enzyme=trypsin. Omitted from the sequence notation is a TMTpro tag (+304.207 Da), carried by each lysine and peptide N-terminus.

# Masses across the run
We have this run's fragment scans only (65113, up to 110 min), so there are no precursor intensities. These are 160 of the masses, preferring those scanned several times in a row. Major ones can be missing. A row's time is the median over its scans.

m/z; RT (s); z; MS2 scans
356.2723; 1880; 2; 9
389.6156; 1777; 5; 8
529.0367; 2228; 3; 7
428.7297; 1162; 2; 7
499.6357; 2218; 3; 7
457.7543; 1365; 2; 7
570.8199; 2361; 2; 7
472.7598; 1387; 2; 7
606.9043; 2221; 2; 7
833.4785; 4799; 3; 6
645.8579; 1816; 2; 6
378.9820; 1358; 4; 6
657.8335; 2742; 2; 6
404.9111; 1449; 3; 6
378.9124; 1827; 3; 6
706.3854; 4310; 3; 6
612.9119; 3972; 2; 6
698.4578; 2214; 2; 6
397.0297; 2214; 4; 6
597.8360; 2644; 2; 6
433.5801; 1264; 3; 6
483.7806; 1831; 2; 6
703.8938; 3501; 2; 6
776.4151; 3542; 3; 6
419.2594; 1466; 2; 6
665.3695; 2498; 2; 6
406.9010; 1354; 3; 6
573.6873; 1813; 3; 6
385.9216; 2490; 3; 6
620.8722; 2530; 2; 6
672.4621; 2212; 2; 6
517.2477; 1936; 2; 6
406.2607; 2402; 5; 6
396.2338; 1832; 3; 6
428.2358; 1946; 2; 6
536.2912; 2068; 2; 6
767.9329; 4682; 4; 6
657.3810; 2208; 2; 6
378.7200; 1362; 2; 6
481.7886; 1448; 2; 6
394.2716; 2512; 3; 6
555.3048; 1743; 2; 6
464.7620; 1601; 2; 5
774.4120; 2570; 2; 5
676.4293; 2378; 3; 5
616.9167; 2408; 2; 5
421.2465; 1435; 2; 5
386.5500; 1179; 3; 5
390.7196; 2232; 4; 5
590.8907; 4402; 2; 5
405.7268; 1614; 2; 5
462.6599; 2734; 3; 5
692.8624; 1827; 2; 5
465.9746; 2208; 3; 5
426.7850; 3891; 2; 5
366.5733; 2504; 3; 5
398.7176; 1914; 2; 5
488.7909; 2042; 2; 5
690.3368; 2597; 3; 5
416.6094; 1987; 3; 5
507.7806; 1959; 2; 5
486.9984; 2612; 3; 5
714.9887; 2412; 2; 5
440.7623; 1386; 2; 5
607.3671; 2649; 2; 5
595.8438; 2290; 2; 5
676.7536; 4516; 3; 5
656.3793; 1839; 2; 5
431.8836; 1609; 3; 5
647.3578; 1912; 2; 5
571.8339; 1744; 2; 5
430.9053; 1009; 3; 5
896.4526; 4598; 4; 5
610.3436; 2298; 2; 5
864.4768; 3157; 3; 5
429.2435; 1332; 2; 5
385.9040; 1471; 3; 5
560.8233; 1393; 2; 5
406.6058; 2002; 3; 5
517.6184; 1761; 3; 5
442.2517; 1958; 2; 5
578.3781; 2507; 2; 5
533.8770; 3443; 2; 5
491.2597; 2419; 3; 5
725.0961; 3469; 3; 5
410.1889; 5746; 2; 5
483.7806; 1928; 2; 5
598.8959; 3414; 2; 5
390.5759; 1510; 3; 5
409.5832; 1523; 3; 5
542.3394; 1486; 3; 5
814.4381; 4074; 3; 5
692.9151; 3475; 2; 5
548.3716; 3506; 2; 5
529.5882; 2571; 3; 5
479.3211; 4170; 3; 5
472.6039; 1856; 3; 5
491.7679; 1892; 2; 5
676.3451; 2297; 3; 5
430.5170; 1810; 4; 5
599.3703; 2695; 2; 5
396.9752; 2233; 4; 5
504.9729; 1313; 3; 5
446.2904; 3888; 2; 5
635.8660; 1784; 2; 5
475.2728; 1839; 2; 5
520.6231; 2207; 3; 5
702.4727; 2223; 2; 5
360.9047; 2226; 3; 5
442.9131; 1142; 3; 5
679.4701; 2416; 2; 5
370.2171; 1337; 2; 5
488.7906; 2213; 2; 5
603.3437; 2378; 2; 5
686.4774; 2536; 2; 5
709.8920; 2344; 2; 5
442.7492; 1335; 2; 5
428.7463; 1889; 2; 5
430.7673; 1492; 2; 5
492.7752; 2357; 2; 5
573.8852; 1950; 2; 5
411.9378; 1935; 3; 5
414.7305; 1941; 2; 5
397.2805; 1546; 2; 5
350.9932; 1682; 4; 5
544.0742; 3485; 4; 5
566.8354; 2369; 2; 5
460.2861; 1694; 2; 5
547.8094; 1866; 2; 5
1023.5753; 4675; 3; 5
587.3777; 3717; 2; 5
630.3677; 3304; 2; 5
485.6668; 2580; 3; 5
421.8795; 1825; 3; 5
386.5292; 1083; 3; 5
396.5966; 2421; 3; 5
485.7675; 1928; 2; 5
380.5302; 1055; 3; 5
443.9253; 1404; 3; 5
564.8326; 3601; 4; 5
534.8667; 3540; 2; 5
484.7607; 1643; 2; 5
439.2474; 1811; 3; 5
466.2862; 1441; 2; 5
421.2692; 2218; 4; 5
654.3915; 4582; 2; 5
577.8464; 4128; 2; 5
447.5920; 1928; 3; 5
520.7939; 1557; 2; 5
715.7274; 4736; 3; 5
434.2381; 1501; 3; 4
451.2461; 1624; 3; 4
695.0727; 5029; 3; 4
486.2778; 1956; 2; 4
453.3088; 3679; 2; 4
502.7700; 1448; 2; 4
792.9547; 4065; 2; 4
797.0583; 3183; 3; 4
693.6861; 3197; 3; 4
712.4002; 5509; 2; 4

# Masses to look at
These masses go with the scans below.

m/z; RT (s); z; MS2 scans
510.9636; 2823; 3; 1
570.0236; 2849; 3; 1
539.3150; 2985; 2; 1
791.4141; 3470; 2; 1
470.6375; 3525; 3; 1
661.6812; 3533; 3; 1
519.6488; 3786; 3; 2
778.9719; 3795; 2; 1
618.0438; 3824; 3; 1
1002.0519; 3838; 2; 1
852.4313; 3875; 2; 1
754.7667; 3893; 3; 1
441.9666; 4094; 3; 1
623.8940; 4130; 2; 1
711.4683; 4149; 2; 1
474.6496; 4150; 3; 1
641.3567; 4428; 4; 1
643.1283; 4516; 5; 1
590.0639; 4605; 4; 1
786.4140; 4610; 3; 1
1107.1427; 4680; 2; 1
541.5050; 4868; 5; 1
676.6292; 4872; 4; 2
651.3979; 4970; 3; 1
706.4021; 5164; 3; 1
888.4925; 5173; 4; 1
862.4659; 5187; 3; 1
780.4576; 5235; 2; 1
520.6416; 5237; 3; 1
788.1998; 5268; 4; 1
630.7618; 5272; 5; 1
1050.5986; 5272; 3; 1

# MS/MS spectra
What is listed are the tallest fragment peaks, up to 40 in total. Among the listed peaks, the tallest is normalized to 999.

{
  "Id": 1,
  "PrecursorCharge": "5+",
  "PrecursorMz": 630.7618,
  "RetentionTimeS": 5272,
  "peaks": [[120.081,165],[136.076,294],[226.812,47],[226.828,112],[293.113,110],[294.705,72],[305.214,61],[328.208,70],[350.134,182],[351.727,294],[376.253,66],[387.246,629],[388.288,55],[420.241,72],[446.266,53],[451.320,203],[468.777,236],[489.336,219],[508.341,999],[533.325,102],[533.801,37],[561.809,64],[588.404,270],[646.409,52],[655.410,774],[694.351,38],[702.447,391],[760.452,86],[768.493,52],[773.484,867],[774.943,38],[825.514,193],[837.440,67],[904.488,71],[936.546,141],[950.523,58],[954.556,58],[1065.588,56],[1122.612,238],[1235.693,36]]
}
Proposed peptide: DLLNFFDKPKDPLSFDAVR
Confidence: 90%
Peak assignments:
- 694.351: y6
- 904.488: y8
- 774.943: y11++
- 420.241: b1
- 533.325: b2
- 646.409: b3
- 760.452: b4
- 120.081: imm F
- 305.214: whole tag

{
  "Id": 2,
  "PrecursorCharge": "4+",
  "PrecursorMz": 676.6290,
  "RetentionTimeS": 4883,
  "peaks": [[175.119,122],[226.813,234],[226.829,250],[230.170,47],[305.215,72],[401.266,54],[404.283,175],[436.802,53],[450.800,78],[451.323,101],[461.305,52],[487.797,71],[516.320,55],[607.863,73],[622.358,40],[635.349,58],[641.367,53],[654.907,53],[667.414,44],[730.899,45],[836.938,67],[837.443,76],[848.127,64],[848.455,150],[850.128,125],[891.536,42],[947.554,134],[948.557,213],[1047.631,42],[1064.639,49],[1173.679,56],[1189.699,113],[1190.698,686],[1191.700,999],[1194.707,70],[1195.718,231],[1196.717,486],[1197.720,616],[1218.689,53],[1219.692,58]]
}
Proposed peptide: RGVLAVMPDMDKFPYTVR
Confidence: 90%
Peak assignments:
- 175.119: y1
- 635.349: y5
- 607.863: y7++
- 730.899: y9++
- 836.938: y11++
- 401.266: b5++
- 450.800: b6++
- 516.320: b7++
- 622.358: b9++
- 641.367: b12+++
- 1196.717: y7-H2O
- 305.215: whole tag
- 837.443: y11++ M+1
- 1197.720: y7-H2O M+1

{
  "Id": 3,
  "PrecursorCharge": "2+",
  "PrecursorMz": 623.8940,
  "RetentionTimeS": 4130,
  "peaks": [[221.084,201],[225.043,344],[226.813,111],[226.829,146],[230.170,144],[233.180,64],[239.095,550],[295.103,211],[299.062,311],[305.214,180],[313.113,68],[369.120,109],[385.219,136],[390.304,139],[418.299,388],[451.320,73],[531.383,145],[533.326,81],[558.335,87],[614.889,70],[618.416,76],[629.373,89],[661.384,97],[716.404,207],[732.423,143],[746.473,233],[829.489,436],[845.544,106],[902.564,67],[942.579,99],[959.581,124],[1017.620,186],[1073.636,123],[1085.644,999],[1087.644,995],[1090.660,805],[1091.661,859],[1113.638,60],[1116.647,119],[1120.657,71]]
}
Proposed peptide: ILSAGVGGLR
Confidence: 99%
Peak assignments:
- 558.335: y6
- 629.373: y7
- 716.404: y8
- 829.489: y9
- 418.299: b1
- 531.383: b2
- 618.416: b3
- 746.473: b5
- 845.544: b6
- 902.564: b7
- 959.581: b8
- 385.219: y4-NH3
- 390.304: a1
- 614.889: p-H2O++
- 305.214: whole tag

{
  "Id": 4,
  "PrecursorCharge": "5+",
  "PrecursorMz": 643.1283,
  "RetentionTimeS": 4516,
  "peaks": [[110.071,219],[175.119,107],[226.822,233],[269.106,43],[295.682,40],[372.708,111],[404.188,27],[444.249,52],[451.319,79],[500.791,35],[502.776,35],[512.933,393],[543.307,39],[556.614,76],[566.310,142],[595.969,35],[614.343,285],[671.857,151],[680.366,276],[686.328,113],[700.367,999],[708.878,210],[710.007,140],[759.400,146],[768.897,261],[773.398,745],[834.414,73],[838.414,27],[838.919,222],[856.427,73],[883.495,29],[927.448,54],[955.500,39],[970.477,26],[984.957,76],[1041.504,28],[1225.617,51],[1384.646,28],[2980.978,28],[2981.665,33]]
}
Proposed peptide: no confident match

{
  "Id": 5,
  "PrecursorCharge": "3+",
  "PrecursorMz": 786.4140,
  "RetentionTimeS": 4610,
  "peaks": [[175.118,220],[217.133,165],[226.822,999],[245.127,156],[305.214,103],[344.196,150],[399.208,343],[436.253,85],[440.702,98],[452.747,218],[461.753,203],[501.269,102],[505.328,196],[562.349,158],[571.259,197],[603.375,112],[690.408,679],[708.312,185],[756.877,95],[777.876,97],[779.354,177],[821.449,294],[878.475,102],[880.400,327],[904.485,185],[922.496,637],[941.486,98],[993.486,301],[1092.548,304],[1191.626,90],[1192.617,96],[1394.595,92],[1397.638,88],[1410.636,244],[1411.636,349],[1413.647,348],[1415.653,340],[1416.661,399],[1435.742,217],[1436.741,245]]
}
Proposed peptide: SLGQMTPFVVLTAHGDHSR
Confidence: 99%
Peak assignments:
- 175.118: y1
- 399.208: y3
- 571.259: y5
- 708.312: y6
- 779.354: y7
- 880.400: y8
- 440.702: y8++
- 993.486: y9
- 1092.548: y10
- 1191.626: y11
- 1435.742: y13
- 505.328: b2
- 562.349: b3
- 690.408: b4
- 821.449: b5
- 922.496: b6
- 245.127: y2-NH3
- 904.485: b6-H2O
- 344.196: internal PFV
- 305.214: whole tag
- 1436.741: y13 M+1

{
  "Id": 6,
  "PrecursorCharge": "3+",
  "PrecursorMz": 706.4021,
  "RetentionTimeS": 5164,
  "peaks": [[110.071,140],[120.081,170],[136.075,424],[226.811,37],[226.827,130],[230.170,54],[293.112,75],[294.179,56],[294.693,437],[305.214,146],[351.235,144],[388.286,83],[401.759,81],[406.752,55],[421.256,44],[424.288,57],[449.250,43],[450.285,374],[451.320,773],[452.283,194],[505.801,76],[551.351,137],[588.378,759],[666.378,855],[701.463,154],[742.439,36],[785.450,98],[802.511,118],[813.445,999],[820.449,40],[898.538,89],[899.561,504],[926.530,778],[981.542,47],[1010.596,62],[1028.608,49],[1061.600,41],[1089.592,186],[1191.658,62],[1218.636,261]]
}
Proposed peptide: FVDFLYEPTLHK
Confidence: 99%
Peak assignments:
- 451.320: y1
- 588.378: y2
- 294.693: y2++
- 701.463: y3
- 351.235: y3++
- 802.511: y4
- 401.759: y4++
- 899.561: y5
- 450.285: y5++
- 1028.608: y6
- 1191.658: y7
- 452.283: b1
- 551.351: b2
- 666.378: b3
- 813.445: b4
- 926.530: b5
- 1089.592: b6
- 1218.636: b7
- 1010.596: y6-H2O
- 505.801: y6-H2O++
- 424.288: a1
- 785.450: a4
- 898.538: a5
- 1061.600: a6
- 293.112: internal YE
- 449.250: internal PTLH
- 110.071: imm H
- 120.081: imm F
- 136.075: imm Y
- 305.214: whole tag

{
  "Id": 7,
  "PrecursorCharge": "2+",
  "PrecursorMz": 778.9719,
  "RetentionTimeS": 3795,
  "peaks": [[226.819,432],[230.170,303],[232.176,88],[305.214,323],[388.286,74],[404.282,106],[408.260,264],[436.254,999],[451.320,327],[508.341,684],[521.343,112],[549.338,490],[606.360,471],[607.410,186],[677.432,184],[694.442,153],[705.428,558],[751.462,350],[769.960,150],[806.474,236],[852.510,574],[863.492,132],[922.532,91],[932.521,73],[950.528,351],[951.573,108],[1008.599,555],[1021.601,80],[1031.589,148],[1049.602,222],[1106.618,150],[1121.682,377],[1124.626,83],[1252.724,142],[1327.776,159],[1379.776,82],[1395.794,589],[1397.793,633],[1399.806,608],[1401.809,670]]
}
Proposed peptide: MIGVTGSVGK
Confidence: 99%
Peak assignments:
- 451.320: y1
- 508.341: y2
- 607.410: y3
- 694.442: y4
- 751.462: y5
- 852.510: y6
- 951.573: y7
- 1008.599: y8
- 1121.682: y9
- 436.254: b1
- 549.338: b2
- 606.360: b3
- 705.428: b4
- 806.474: b5
- 863.492: b6
- 950.528: b7
- 1049.602: b8
- 1106.618: b9
- 932.521: b7-H2O
- 1031.589: b8-H2O
- 408.260: a1
- 521.343: a2
- 677.432: a4
- 922.532: a7
- 1021.601: a8
- 769.960: p-H2O++
- 305.214: whole tag

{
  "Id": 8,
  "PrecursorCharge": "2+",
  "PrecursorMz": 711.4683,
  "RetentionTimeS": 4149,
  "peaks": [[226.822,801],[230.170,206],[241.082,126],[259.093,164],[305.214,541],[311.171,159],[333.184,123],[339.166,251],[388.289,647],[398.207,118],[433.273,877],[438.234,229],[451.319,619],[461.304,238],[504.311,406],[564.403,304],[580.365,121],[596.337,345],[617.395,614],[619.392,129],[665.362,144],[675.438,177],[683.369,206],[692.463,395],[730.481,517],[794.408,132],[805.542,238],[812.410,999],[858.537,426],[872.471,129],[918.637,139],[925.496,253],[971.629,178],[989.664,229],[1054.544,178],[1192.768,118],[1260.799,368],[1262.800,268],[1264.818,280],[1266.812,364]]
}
Proposed peptide: QALIQLK
Confidence: 99%
Peak assignments:
- 451.319: y1
- 564.403: y2
- 692.463: y3
- 805.542: y4
- 918.637: y5
- 989.664: y6
- 433.273: b1
- 504.311: b2
- 617.395: b3
- 730.481: b4
- 858.537: b5
- 971.629: b6
- 675.438: y3-NH3
- 305.214: whole tag

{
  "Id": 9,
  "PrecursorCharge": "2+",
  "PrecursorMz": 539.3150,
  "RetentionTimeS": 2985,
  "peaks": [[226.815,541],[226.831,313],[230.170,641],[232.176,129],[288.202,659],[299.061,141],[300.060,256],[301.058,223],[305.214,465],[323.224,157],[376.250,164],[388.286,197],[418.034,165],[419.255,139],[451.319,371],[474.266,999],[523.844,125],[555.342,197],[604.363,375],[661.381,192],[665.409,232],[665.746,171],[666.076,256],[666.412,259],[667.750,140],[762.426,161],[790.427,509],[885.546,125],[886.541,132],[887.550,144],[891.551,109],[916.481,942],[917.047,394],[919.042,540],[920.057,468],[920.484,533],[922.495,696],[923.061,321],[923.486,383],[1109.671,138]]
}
Proposed peptide: ALDGELR
Confidence: 90%
Peak assignments:
- 288.202: y2
- 474.266: y4
- 376.250: b1
- 604.363: b3
- 661.381: b4
- 790.427: b5
- 762.426: a5
- 305.214: whole tag

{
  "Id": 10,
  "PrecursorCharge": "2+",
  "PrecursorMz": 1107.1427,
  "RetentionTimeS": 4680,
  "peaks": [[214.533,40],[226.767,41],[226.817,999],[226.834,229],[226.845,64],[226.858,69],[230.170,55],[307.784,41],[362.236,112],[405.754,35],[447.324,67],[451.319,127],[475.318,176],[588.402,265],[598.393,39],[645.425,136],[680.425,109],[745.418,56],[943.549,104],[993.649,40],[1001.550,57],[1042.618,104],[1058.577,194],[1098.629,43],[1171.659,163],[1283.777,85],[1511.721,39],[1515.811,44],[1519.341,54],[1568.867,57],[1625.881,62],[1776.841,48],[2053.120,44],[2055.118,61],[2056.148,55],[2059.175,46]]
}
Proposed peptide: GILGPNSVLGASYTQK
Confidence: 99%
Peak assignments:
- 451.319: y1
- 680.425: y3
- 1001.550: y6
- 1058.577: y7
- 1171.659: y8
- 1568.867: y12
- 1625.881: y13
- 362.236: b1
- 475.318: b2
- 588.402: b3
- 645.425: b4
- 943.549: b7
- 1042.618: b8
- 447.324: a2
- 1098.629: p-NH3++

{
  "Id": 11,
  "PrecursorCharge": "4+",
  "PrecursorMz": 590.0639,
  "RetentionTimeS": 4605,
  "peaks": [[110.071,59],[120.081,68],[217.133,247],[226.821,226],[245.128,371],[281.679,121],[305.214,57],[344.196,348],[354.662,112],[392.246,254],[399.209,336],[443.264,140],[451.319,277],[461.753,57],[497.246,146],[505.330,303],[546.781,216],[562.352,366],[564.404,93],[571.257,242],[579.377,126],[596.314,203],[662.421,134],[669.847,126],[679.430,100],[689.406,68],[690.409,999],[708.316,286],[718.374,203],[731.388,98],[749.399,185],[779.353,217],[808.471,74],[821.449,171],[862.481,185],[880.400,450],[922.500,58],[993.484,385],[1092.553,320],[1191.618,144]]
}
The same neutral mass as scan 5, at another charge and at about the same time. Recurring here: that scan's y3, y5, y6, y7, y8, y9, y10 and y11.
Proposed peptide: SLGQMTPFVVLTAHGDHSR
Confidence: 99%
Peak assignments:
- 399.209: y3
- 571.257: y5
- 708.316: y6
- 354.662: y6++
- 779.353: y7
- 880.400: y8
- 993.484: y9
- 497.246: y9++
- 1092.553: y10
- 546.781: y10++
- 1191.618: y11
- 596.314: y11++
- 669.847: y12++
- 718.374: y13++
- 392.246: b1
- 505.330: b2
- 562.352: b3
- 690.409: b4
- 821.449: b5
- 922.500: b6
- 217.133: internal PF-CO
- 245.128: internal PF
- 344.196: internal PFV
- 443.264: internal PFVV
- 110.071: imm H
- 120.081: imm F
- 305.214: whole tag

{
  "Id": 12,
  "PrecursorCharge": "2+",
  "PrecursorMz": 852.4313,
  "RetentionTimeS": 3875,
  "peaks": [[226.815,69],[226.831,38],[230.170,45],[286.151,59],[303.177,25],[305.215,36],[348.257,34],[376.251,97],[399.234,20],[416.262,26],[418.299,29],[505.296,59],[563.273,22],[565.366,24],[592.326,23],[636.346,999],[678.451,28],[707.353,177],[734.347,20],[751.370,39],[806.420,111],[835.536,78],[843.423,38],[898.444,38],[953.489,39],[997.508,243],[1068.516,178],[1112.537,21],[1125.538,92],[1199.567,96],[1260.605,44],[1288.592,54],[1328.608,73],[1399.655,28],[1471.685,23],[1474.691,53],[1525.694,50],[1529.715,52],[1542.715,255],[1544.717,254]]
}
Proposed peptide: AESDVFN(+0.98)GYIQR
Confidence: 99%
Peak assignments:
- 303.177: y2
- 416.262: y3
- 636.346: y5
- 751.370: y6
- 898.444: y7
- 997.508: y8
- 1112.537: y9
- 1199.567: y10
- 1328.608: y11
- 376.251: b1
- 505.296: b2
- 592.326: b3
- 707.353: b4
- 806.420: b5
- 953.489: b6
- 1068.516: b7
- 1125.538: b8
- 1288.592: b9
- 286.151: y2-NH3
- 399.234: y3-NH3
- 734.347: y6-NH3
- 348.257: a1
- 1260.605: a9
- 843.423: p-H2O++
- 305.215: whole tag

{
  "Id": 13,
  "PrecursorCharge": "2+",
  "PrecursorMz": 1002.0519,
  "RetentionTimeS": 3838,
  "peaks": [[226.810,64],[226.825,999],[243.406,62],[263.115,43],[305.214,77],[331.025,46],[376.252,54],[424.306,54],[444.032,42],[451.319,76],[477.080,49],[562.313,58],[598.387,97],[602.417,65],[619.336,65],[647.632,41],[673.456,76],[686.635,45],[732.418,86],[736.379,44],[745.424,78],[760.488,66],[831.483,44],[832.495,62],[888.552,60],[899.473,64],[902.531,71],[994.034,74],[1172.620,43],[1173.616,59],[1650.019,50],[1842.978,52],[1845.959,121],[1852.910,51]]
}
Proposed peptide: EQGLVATTGEDFK
Confidence: 99%
Peak assignments:
- 451.319: y1
- 598.387: y2
- 899.473: y5
- 1172.620: y8
- 562.313: b2
- 619.336: b3
- 732.418: b4
- 831.483: b5
- 902.531: b6
- 305.214: whole tag
- 1173.616: y8 M+1

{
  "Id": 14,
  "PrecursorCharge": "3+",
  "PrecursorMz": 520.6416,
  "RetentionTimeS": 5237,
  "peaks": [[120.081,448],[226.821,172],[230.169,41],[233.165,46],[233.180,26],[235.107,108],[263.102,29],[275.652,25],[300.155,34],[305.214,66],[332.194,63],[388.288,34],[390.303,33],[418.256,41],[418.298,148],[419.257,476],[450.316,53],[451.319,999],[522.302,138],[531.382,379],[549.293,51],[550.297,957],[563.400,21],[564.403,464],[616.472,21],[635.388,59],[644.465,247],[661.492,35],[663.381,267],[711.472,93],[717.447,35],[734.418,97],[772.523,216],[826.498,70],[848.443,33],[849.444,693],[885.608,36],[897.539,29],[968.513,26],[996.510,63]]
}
Proposed peptide: NMLADFLK
Confidence: 99%
Peak assignments:
- 451.319: y1
- 564.403: y2
- 711.472: y3
- 826.498: y4
- 897.539: y5
- 419.257: b1
- 550.297: b2
- 663.381: b3
- 734.418: b4
- 849.444: b5
- 996.510: b6
- 522.302: a2
- 635.388: a3
- 968.513: a6
- 235.107: internal DF-CO
- 263.102: internal DF
- 300.155: internal LAD
- 120.081: imm F
- 305.214: whole tag

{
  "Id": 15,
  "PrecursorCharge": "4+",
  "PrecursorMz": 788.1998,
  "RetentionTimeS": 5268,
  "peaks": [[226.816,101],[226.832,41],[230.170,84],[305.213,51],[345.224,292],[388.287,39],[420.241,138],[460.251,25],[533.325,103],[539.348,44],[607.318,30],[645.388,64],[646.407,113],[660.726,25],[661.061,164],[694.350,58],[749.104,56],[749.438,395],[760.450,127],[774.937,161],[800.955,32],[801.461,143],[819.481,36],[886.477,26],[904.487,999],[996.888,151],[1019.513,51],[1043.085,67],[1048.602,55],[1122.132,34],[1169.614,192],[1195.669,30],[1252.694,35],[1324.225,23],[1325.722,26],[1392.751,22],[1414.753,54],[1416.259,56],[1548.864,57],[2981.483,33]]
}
The same neutral mass as scan 1, at another charge and at about the same time. Recurring here: that scan's b1, b2, b3, b4, y6, y8 and y11++.
Proposed peptide: DLLNFFDKPKDPLSFDAVR
Confidence: 99%
Peak assignments:
- 345.224: y3
- 460.251: y4
- 607.318: y5
- 694.350: y6
- 904.487: y8
- 1019.513: y9
- 1548.864: y11
- 774.937: y11++
- 661.061: y12+++
- 1048.602: y13++
- 1122.132: y14++
- 1195.669: y15++
- 1252.694: y16++
- 420.241: b1
- 533.325: b2
- 646.407: b3
- 760.450: b4
- 1169.614: b7
- 801.461: b8++
- 749.438: b11+++
- 819.481: b13+++
- 886.477: y8-H2O
- 645.388: internal DKP
- 305.213: whole tag

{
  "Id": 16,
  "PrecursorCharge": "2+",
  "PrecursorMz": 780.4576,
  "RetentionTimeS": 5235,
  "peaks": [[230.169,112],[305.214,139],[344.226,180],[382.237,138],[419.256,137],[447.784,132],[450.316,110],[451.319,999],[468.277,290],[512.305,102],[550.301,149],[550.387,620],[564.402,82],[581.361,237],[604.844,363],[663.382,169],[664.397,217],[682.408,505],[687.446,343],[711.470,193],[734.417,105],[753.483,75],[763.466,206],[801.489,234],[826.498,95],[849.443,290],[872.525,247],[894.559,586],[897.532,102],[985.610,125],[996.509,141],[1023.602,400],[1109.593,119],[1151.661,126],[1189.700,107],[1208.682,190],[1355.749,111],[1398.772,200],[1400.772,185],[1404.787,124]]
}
The same neutral mass as scan 14, in a different charge state and at about the same time. Recurring here: that scan's b4, b5, b6, y1, y2, y3, y4 and y5.
Proposed peptide: NMLADFLK
Confidence: 99%
Peak assignments:
- 451.319: y1
- 564.402: y2
- 711.470: y3
- 826.498: y4
- 897.532: y5
- 419.256: b1
- 550.301: b2
- 663.382: b3
- 734.417: b4
- 849.443: b5
- 996.509: b6
- 1109.593: b7
- 305.214: whole tag
Another precursor seems to contribute: YLTVIEQGFLANHVK, charge 3, m/z 780.79; its peaks: y2 550.387, b2 581.361, b3 682.408, y3 687.446, y4 801.489, y5 872.525, b5 894.559, y6 985.610, b6 1023.602, b7 1151.661, y8 1189.700, b8 1208.682, b9 1355.749

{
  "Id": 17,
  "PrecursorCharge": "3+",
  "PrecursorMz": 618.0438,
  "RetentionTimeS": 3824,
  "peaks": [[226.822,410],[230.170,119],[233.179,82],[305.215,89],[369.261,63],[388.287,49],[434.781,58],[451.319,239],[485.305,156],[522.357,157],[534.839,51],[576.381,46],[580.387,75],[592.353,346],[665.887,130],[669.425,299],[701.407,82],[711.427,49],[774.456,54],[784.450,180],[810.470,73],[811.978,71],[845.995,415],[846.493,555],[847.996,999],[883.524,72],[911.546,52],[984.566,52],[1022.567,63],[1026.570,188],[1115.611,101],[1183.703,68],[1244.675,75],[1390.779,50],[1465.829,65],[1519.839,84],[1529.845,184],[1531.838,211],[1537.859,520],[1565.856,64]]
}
Proposed peptide: KMTVDFAK
Confidence: 99%
Peak assignments:
- 451.319: y1
- 522.357: y2
- 669.425: y3
- 784.450: y4
- 883.524: y5
- 984.566: y6
- 1115.611: y7
- 369.261: b1++
- 434.781: b2++
- 485.305: b3++
- 534.839: b4++
- 1183.703: b5
- 592.353: b5++
- 665.887: b6++
- 701.407: b7++
- 305.215: whole tag

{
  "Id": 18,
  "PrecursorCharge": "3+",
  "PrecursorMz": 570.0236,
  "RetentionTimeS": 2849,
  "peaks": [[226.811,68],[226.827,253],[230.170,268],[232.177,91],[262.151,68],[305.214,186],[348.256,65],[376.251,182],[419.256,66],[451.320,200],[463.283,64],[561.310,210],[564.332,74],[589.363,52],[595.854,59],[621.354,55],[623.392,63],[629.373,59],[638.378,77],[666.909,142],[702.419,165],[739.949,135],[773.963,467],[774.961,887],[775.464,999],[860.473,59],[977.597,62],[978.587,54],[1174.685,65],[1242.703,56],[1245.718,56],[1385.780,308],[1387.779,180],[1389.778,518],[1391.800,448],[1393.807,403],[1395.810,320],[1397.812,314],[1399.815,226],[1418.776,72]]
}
Proposed peptide: ASTGFGKK
Confidence: 90%
Peak assignments:
- 451.320: y1
- 623.392: y6++
- 666.909: y7++
- 376.251: b1
- 463.283: b2
- 564.332: b3
- 621.354: b4
- 629.373: b7++
- 348.256: a1
- 305.214: whole tag

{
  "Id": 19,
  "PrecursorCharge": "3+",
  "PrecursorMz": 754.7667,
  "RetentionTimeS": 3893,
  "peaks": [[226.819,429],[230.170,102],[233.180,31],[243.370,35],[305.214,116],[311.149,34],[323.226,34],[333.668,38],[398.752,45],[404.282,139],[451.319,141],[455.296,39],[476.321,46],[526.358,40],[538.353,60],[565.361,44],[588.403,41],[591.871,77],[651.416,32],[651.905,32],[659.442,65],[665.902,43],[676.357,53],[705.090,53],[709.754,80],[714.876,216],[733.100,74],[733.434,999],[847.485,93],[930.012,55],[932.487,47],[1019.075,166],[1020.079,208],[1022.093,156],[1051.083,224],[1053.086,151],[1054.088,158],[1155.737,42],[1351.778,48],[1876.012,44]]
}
Proposed peptide: VALAHLLNREEM(+15.99)NK
Confidence: 90%
Peak assignments:
- 451.319: y1
- 565.361: y2
- 930.012: y13++
- 404.282: b1
- 588.403: b3
- 659.442: b4
- 398.752: b5++
- 455.296: b6++
- 733.434: p-CH4SO+++
- 305.214: whole tag

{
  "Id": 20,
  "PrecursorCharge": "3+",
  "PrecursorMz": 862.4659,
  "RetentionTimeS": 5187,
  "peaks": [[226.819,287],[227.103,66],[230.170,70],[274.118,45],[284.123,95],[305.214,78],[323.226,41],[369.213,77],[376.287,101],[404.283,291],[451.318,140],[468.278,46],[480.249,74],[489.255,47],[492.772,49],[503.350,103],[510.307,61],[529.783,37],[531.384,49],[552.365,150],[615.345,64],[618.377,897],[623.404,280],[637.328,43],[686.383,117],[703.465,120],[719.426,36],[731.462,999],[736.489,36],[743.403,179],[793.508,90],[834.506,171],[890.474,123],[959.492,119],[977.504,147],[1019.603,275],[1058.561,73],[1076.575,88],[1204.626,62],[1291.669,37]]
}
Proposed peptide: YFAGFSVQSFQPEGIATK
Confidence: 99%
Peak assignments:
- 451.318: y1
- 552.365: y2
- 623.404: y3
- 736.489: y4
- 793.508: y5
- 1019.603: y7
- 510.307: y7++
- 468.278: b1
- 615.345: b2
- 686.383: b3
- 743.403: b4
- 890.474: b5
- 977.504: b6
- 1076.575: b7
- 1204.626: b8
- 1291.669: b9
- 959.492: b6-H2O
- 1058.561: b7-H2O
- 284.123: internal PEG
- 305.214: whole tag

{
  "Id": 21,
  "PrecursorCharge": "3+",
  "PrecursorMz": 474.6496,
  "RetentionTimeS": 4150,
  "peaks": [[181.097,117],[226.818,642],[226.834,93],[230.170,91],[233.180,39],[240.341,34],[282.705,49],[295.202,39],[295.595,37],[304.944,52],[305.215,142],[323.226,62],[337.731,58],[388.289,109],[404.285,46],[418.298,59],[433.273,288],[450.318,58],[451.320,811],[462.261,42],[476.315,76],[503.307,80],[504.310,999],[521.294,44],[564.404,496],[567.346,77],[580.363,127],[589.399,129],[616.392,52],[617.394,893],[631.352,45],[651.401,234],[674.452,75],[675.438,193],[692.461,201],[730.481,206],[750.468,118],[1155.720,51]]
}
The same neutral mass as scan 8, in a different charge state and at about the same time. The peaks in common include scan 8's b1, b2, b3, b4, y1, y2 and y3.
Proposed peptide: QALIQLK
Confidence: 98%
Peak assignments:
- 451.320: y1
- 564.404: y2
- 282.705: y2++
- 692.461: y3
- 433.273: b1
- 504.310: b2
- 617.394: b3
- 730.481: b4
- 674.452: y3-H2O
- 675.438: y3-NH3
- 476.315: a2
- 589.399: a3
- 305.215: whole tag

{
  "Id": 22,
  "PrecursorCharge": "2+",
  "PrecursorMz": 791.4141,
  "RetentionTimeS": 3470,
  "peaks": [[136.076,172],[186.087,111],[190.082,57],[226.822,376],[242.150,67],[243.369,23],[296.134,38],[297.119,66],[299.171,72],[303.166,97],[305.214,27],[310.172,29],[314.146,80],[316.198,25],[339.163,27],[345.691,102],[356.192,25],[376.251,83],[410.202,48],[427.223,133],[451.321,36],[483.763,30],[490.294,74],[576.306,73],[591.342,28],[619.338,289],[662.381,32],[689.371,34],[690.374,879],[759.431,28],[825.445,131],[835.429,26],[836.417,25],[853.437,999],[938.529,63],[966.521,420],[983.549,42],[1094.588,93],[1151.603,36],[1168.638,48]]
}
Proposed peptide: ANEAYLQGQLGN
Confidence: 99%
Peak assignments:
- 190.082: y2
- 303.166: y3
- 376.251: b1
- 490.294: b2
- 619.338: b3
- 690.374: b4
- 853.437: b5
- 966.521: b6
- 1094.588: b7
- 1151.603: b8
- 835.429: b5-H2O
- 836.417: b5-NH3
- 591.342: a3
- 662.381: a4
- 825.445: a5
- 938.529: a6
- 186.087: internal QG
- 242.150: internal LQ
- 299.171: internal LQG
- 314.146: internal QGQ
- 356.192: internal GQLG
- 136.076: imm Y
- 305.214: whole tag

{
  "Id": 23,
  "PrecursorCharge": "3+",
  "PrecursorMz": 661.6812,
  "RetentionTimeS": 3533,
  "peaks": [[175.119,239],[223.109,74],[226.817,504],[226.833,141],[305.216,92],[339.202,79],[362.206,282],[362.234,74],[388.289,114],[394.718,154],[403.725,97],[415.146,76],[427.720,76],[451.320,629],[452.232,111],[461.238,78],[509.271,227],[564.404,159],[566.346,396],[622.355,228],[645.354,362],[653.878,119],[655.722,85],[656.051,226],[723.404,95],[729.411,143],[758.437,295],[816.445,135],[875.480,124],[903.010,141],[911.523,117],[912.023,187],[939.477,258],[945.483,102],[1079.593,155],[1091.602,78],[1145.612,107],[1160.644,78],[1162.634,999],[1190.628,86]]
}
Proposed peptide: GM(+15.99)LTTDVESYDK
Confidence: 99%
Peak assignments:
- 451.320: y1
- 566.346: y2
- 729.411: y3
- 816.445: y4
- 945.483: y5
- 362.234: b1
- 509.271: b2
- 622.355: b3
- 723.404: b4
- 939.477: b6
- 875.480: b6-CH4SO
- 1190.628: b9-CH4SO
- 305.216: whole tag

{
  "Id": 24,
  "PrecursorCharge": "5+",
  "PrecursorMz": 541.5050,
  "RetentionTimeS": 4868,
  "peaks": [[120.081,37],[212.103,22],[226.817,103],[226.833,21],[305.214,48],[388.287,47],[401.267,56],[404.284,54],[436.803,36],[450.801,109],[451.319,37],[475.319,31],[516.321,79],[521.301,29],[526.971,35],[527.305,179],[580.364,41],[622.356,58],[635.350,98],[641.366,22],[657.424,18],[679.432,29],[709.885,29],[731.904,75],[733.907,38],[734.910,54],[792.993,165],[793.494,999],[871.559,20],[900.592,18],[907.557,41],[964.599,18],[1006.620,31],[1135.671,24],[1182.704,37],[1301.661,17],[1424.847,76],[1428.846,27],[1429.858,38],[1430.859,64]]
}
Same neutral mass as scan 2, at another charge and at about the same time. Shared peaks include scan 2's b5++, b6++, b7++, b9++, b12+++ and y5.
Proposed peptide: RGVLAVMPDMDKFPYTVR
Confidence: 90%
Peak assignments:
- 635.350: y5
- 401.267: b5++
- 900.592: b6
- 450.801: b6++
- 516.321: b7++
- 622.356: b9++
- 641.366: b12+++
- 120.081: imm F
- 305.214: whole tag

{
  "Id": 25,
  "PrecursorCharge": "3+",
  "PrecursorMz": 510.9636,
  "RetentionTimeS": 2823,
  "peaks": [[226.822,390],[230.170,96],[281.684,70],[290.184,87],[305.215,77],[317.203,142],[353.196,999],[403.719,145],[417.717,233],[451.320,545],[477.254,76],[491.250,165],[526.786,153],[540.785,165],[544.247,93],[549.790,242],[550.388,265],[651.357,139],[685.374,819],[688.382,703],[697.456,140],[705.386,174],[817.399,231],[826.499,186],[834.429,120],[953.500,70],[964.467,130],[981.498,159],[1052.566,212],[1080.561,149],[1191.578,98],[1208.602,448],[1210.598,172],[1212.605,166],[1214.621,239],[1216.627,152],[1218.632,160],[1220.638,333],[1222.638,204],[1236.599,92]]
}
Proposed peptide: REDEFVK
Confidence: 95%
Peak assignments:
- 451.320: y1
- 550.388: y2
- 697.456: y3
- 826.499: y4
- 705.386: b3
- 353.196: b3++
- 834.429: b4
- 417.717: b4++
- 981.498: b5
- 491.250: b5++
- 1080.561: b6
- 540.785: b6++
- 1052.566: y6-H2O
- 526.786: y6-H2O++
- 817.399: b4-NH3
- 964.467: b5-NH3
- 953.500: a5
- 305.215: whole tag

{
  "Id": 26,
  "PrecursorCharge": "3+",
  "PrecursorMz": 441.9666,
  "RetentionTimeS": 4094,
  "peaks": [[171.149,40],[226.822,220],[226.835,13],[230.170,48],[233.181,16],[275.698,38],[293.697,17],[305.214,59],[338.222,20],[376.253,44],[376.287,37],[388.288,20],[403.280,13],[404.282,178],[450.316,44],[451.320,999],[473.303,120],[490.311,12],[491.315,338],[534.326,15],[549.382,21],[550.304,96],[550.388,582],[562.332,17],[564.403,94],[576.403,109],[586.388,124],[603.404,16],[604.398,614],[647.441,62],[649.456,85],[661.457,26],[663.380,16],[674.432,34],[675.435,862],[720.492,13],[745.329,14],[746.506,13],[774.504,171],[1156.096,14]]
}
Proposed peptide: VSLAVVK
Confidence: 99%
Peak assignments:
- 451.320: y1
- 550.388: y2
- 275.698: y2++
- 649.456: y3
- 720.492: y4
- 404.282: b1
- 491.315: b2
- 604.398: b3
- 675.435: b4
- 774.504: b5
- 473.303: b2-H2O
- 586.388: b3-H2O
- 376.287: a1
- 576.403: a3
- 647.441: a4
- 746.506: a5
- 305.214: whole tag

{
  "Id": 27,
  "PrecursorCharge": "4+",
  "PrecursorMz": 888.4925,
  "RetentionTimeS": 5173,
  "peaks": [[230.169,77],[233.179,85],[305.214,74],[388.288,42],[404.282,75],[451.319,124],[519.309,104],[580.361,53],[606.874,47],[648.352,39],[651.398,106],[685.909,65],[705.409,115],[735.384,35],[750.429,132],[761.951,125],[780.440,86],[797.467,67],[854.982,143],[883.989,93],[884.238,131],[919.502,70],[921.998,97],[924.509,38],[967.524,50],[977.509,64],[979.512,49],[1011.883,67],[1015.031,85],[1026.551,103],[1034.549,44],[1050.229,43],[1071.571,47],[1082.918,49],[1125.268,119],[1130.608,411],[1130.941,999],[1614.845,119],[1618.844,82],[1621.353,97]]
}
Proposed peptide: VDESLEKLADEVDESAKEAEK
Confidence: 99%
Peak assignments:
- 451.319: y1
- 580.361: y2
- 651.398: y3
- 780.440: y4
- 606.874: y5++
- 685.909: y7++
- 750.429: y8++
- 921.998: y11++
- 979.512: y12++
- 1015.031: y13++
- 1071.571: y14++
- 404.282: b1
- 519.309: b2
- 648.352: b3
- 735.384: b4
- 977.509: b6
- 705.409: b7++
- 761.951: b8++
- 797.467: b9++
- 854.982: b10++
- 919.502: b11++
- 1026.551: b13++
- 924.509: b17+++
- 967.524: b18+++
- 883.989: p-H2O++++
- 884.238: p-NH3++++
- 305.214: whole tag

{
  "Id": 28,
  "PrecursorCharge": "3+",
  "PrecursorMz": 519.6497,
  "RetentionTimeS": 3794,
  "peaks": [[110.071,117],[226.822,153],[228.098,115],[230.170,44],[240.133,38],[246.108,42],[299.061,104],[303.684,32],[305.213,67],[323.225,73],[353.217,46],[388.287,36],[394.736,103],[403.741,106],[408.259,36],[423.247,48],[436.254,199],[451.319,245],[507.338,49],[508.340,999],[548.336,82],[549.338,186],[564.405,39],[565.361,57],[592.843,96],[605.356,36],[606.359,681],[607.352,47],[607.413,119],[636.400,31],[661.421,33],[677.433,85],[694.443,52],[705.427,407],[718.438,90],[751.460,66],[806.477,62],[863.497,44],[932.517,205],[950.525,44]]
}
The same neutral mass as scan 7, at another charge and at about the same time. Shared peaks include that scan's b5, b6, b7, y1, y2, y3, y4 and y5.
Proposed peptide: MIGVTGSVGK
Confidence: 99%
Peak assignments:
- 451.319: y1
- 508.340: y2
- 607.413: y3
- 694.443: y4
- 751.460: y5
- 436.254: b1
- 549.338: b2
- 606.359: b3
- 705.427: b4
- 806.477: b5
- 863.497: b6
- 950.525: b7
- 932.517: b7-H2O
- 408.259: a1
- 677.433: a4
- 228.098: internal TGS-H2O
- 246.108: internal TGS
- 305.213: whole tag

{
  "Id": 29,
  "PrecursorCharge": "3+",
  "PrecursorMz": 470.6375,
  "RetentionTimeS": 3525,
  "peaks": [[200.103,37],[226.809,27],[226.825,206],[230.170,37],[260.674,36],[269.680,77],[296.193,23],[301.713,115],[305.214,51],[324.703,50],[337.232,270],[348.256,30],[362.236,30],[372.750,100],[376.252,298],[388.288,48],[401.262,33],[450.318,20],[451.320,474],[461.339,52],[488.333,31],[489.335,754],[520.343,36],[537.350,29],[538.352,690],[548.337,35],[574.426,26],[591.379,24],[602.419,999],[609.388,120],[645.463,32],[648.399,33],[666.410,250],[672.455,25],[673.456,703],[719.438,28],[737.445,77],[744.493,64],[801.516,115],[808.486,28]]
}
Proposed peptide: AILAAGASK
Confidence: 99%
Peak assignments:
- 451.320: y1
- 538.352: y2
- 269.680: y2++
- 609.388: y3
- 666.410: y4
- 737.445: y5
- 808.486: y6
- 376.252: b1
- 489.335: b2
- 602.419: b3
- 673.456: b4
- 744.493: b5
- 801.516: b6
- 520.343: y2-H2O
- 260.674: y2-H2O++
- 591.379: y3-H2O
- 296.193: y3-H2O++
- 648.399: y4-H2O
- 324.703: y4-H2O++
- 719.438: y5-H2O
- 348.256: a1
- 461.339: a2
- 574.426: a3
- 645.463: a4
- 200.103: internal AAG
- 305.214: whole tag

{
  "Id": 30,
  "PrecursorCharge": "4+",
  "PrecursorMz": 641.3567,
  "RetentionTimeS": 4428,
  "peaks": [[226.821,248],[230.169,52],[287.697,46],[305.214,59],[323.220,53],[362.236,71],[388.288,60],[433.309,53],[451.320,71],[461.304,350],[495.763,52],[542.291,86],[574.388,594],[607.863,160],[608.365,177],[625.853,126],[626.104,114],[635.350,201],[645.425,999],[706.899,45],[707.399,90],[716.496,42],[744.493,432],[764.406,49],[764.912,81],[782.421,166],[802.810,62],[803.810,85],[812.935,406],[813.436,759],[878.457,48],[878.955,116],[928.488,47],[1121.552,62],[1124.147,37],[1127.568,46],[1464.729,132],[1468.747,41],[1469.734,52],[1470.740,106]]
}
Proposed peptide: GVLAVMPEMDKFPYTVR selected as M+1
Confidence: 99%
Peak assignments:
- 635.350: y5
- 782.421: y6
- 607.863: y7++
- 362.236: b1
- 461.304: b2
- 574.388: b3
- 645.425: b4
- 744.493: b5
- 764.406: y6-H2O
- 433.309: a2
- 716.496: a5
- 305.214: whole tag
- 608.365: y7++ M+1

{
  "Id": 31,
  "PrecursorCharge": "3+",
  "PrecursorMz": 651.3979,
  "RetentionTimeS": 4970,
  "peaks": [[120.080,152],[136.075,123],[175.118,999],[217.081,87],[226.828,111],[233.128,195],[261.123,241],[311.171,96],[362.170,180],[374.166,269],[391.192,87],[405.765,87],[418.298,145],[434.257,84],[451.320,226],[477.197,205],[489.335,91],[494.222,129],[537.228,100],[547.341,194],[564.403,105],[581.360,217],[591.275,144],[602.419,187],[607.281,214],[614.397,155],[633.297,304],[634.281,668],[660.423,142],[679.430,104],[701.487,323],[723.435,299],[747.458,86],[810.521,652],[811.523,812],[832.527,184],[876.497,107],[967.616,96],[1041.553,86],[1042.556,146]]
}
Proposed peptide: ALIVMPTATADIK
Confidence: 98%
Peak assignments:
- 451.320: y1
- 564.403: y2
- 679.430: y3
- 489.335: b2
- 602.419: b3
- 701.487: b4
- 832.527: b5
Another precursor seems to contribute: LYAASSSGVPVNLLVR, charge 3, m/z 650.72; its peaks: y1 175.118, b2 581.360, y5 614.397, b4 723.435, y7 810.521, b8 1041.553

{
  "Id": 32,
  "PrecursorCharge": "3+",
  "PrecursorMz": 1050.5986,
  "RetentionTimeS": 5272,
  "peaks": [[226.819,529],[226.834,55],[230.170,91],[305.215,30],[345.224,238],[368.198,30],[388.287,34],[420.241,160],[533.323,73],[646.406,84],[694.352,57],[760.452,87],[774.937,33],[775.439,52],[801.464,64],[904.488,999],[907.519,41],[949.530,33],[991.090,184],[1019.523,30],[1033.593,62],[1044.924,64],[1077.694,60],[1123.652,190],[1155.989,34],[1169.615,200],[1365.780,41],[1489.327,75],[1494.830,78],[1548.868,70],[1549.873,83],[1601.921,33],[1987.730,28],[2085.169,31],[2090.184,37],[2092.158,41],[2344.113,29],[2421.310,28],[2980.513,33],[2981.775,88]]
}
Same neutral mass as scan 1, in a different charge state and at about the same time. The peaks in common include scan 1's b1, b2, b3, b4, y6, y8 and y11++.
Proposed peptide: DLLNFFDKPKDPLSFDAVR
Confidence: 99%
Peak assignments:
- 345.224: y3
- 694.352: y6
- 904.488: y8
- 1019.523: y9
- 1548.868: y11
- 774.937: y11++
- 991.090: y12++
- 1365.780: y18++
- 420.241: b1
- 533.323: b2
- 646.406: b3
- 760.452: b4
- 907.519: b5
- 1169.615: b7
- 1601.921: b8
- 801.464: b8++
- 1123.652: b11++
- 1044.924: p-NH3+++
- 1077.694: internal DKPK
- 305.215: whole tag
- 775.439: y11++ M+1
- 1549.873: y11 M+1

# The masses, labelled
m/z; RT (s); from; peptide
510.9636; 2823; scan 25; REDEFVK
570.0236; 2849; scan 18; ASTGFGKK
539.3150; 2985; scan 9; ALDGELR
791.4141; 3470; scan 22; ANEAYLQGQLGN
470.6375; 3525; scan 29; AILAAGASK
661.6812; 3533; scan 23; GM(+15.99)LTTDVESYDK
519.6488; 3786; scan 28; MIGVTGSVGK
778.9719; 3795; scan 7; MIGVTGSVGK
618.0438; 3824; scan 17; KMTVDFAK
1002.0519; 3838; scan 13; EQGLVATTGEDFK
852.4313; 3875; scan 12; AESDVFN(+0.98)GYIQR
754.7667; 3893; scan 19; VALAHLLNREEM(+15.99)NK
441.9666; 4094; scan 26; VSLAVVK
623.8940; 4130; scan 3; ILSAGVGGLR
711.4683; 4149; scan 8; QALIQLK
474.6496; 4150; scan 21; QALIQLK
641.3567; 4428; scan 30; GVLAVMPEMDKFPYTVR selected as M+1
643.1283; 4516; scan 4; unlabelled
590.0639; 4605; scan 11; SLGQMTPFVVLTAHGDHSR
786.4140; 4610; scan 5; SLGQMTPFVVLTAHGDHSR
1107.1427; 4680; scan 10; GILGPNSVLGASYTQK
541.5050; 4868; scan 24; RGVLAVMPDMDKFPYTVR
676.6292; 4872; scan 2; RGVLAVMPDMDKFPYTVR
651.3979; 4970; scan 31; ALIVMPTATADIK
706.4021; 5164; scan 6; FVDFLYEPTLHK
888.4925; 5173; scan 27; VDESLEKLADEVDESAKEAEK
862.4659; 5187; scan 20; YFAGFSVQSFQPEGIATK
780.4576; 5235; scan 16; NMLADFLK
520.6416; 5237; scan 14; NMLADFLK
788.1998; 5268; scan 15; DLLNFFDKPKDPLSFDAVR
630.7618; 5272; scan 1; DLLNFFDKPKDPLSFDAVR
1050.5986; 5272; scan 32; DLLNFFDKPKDPLSFDAVR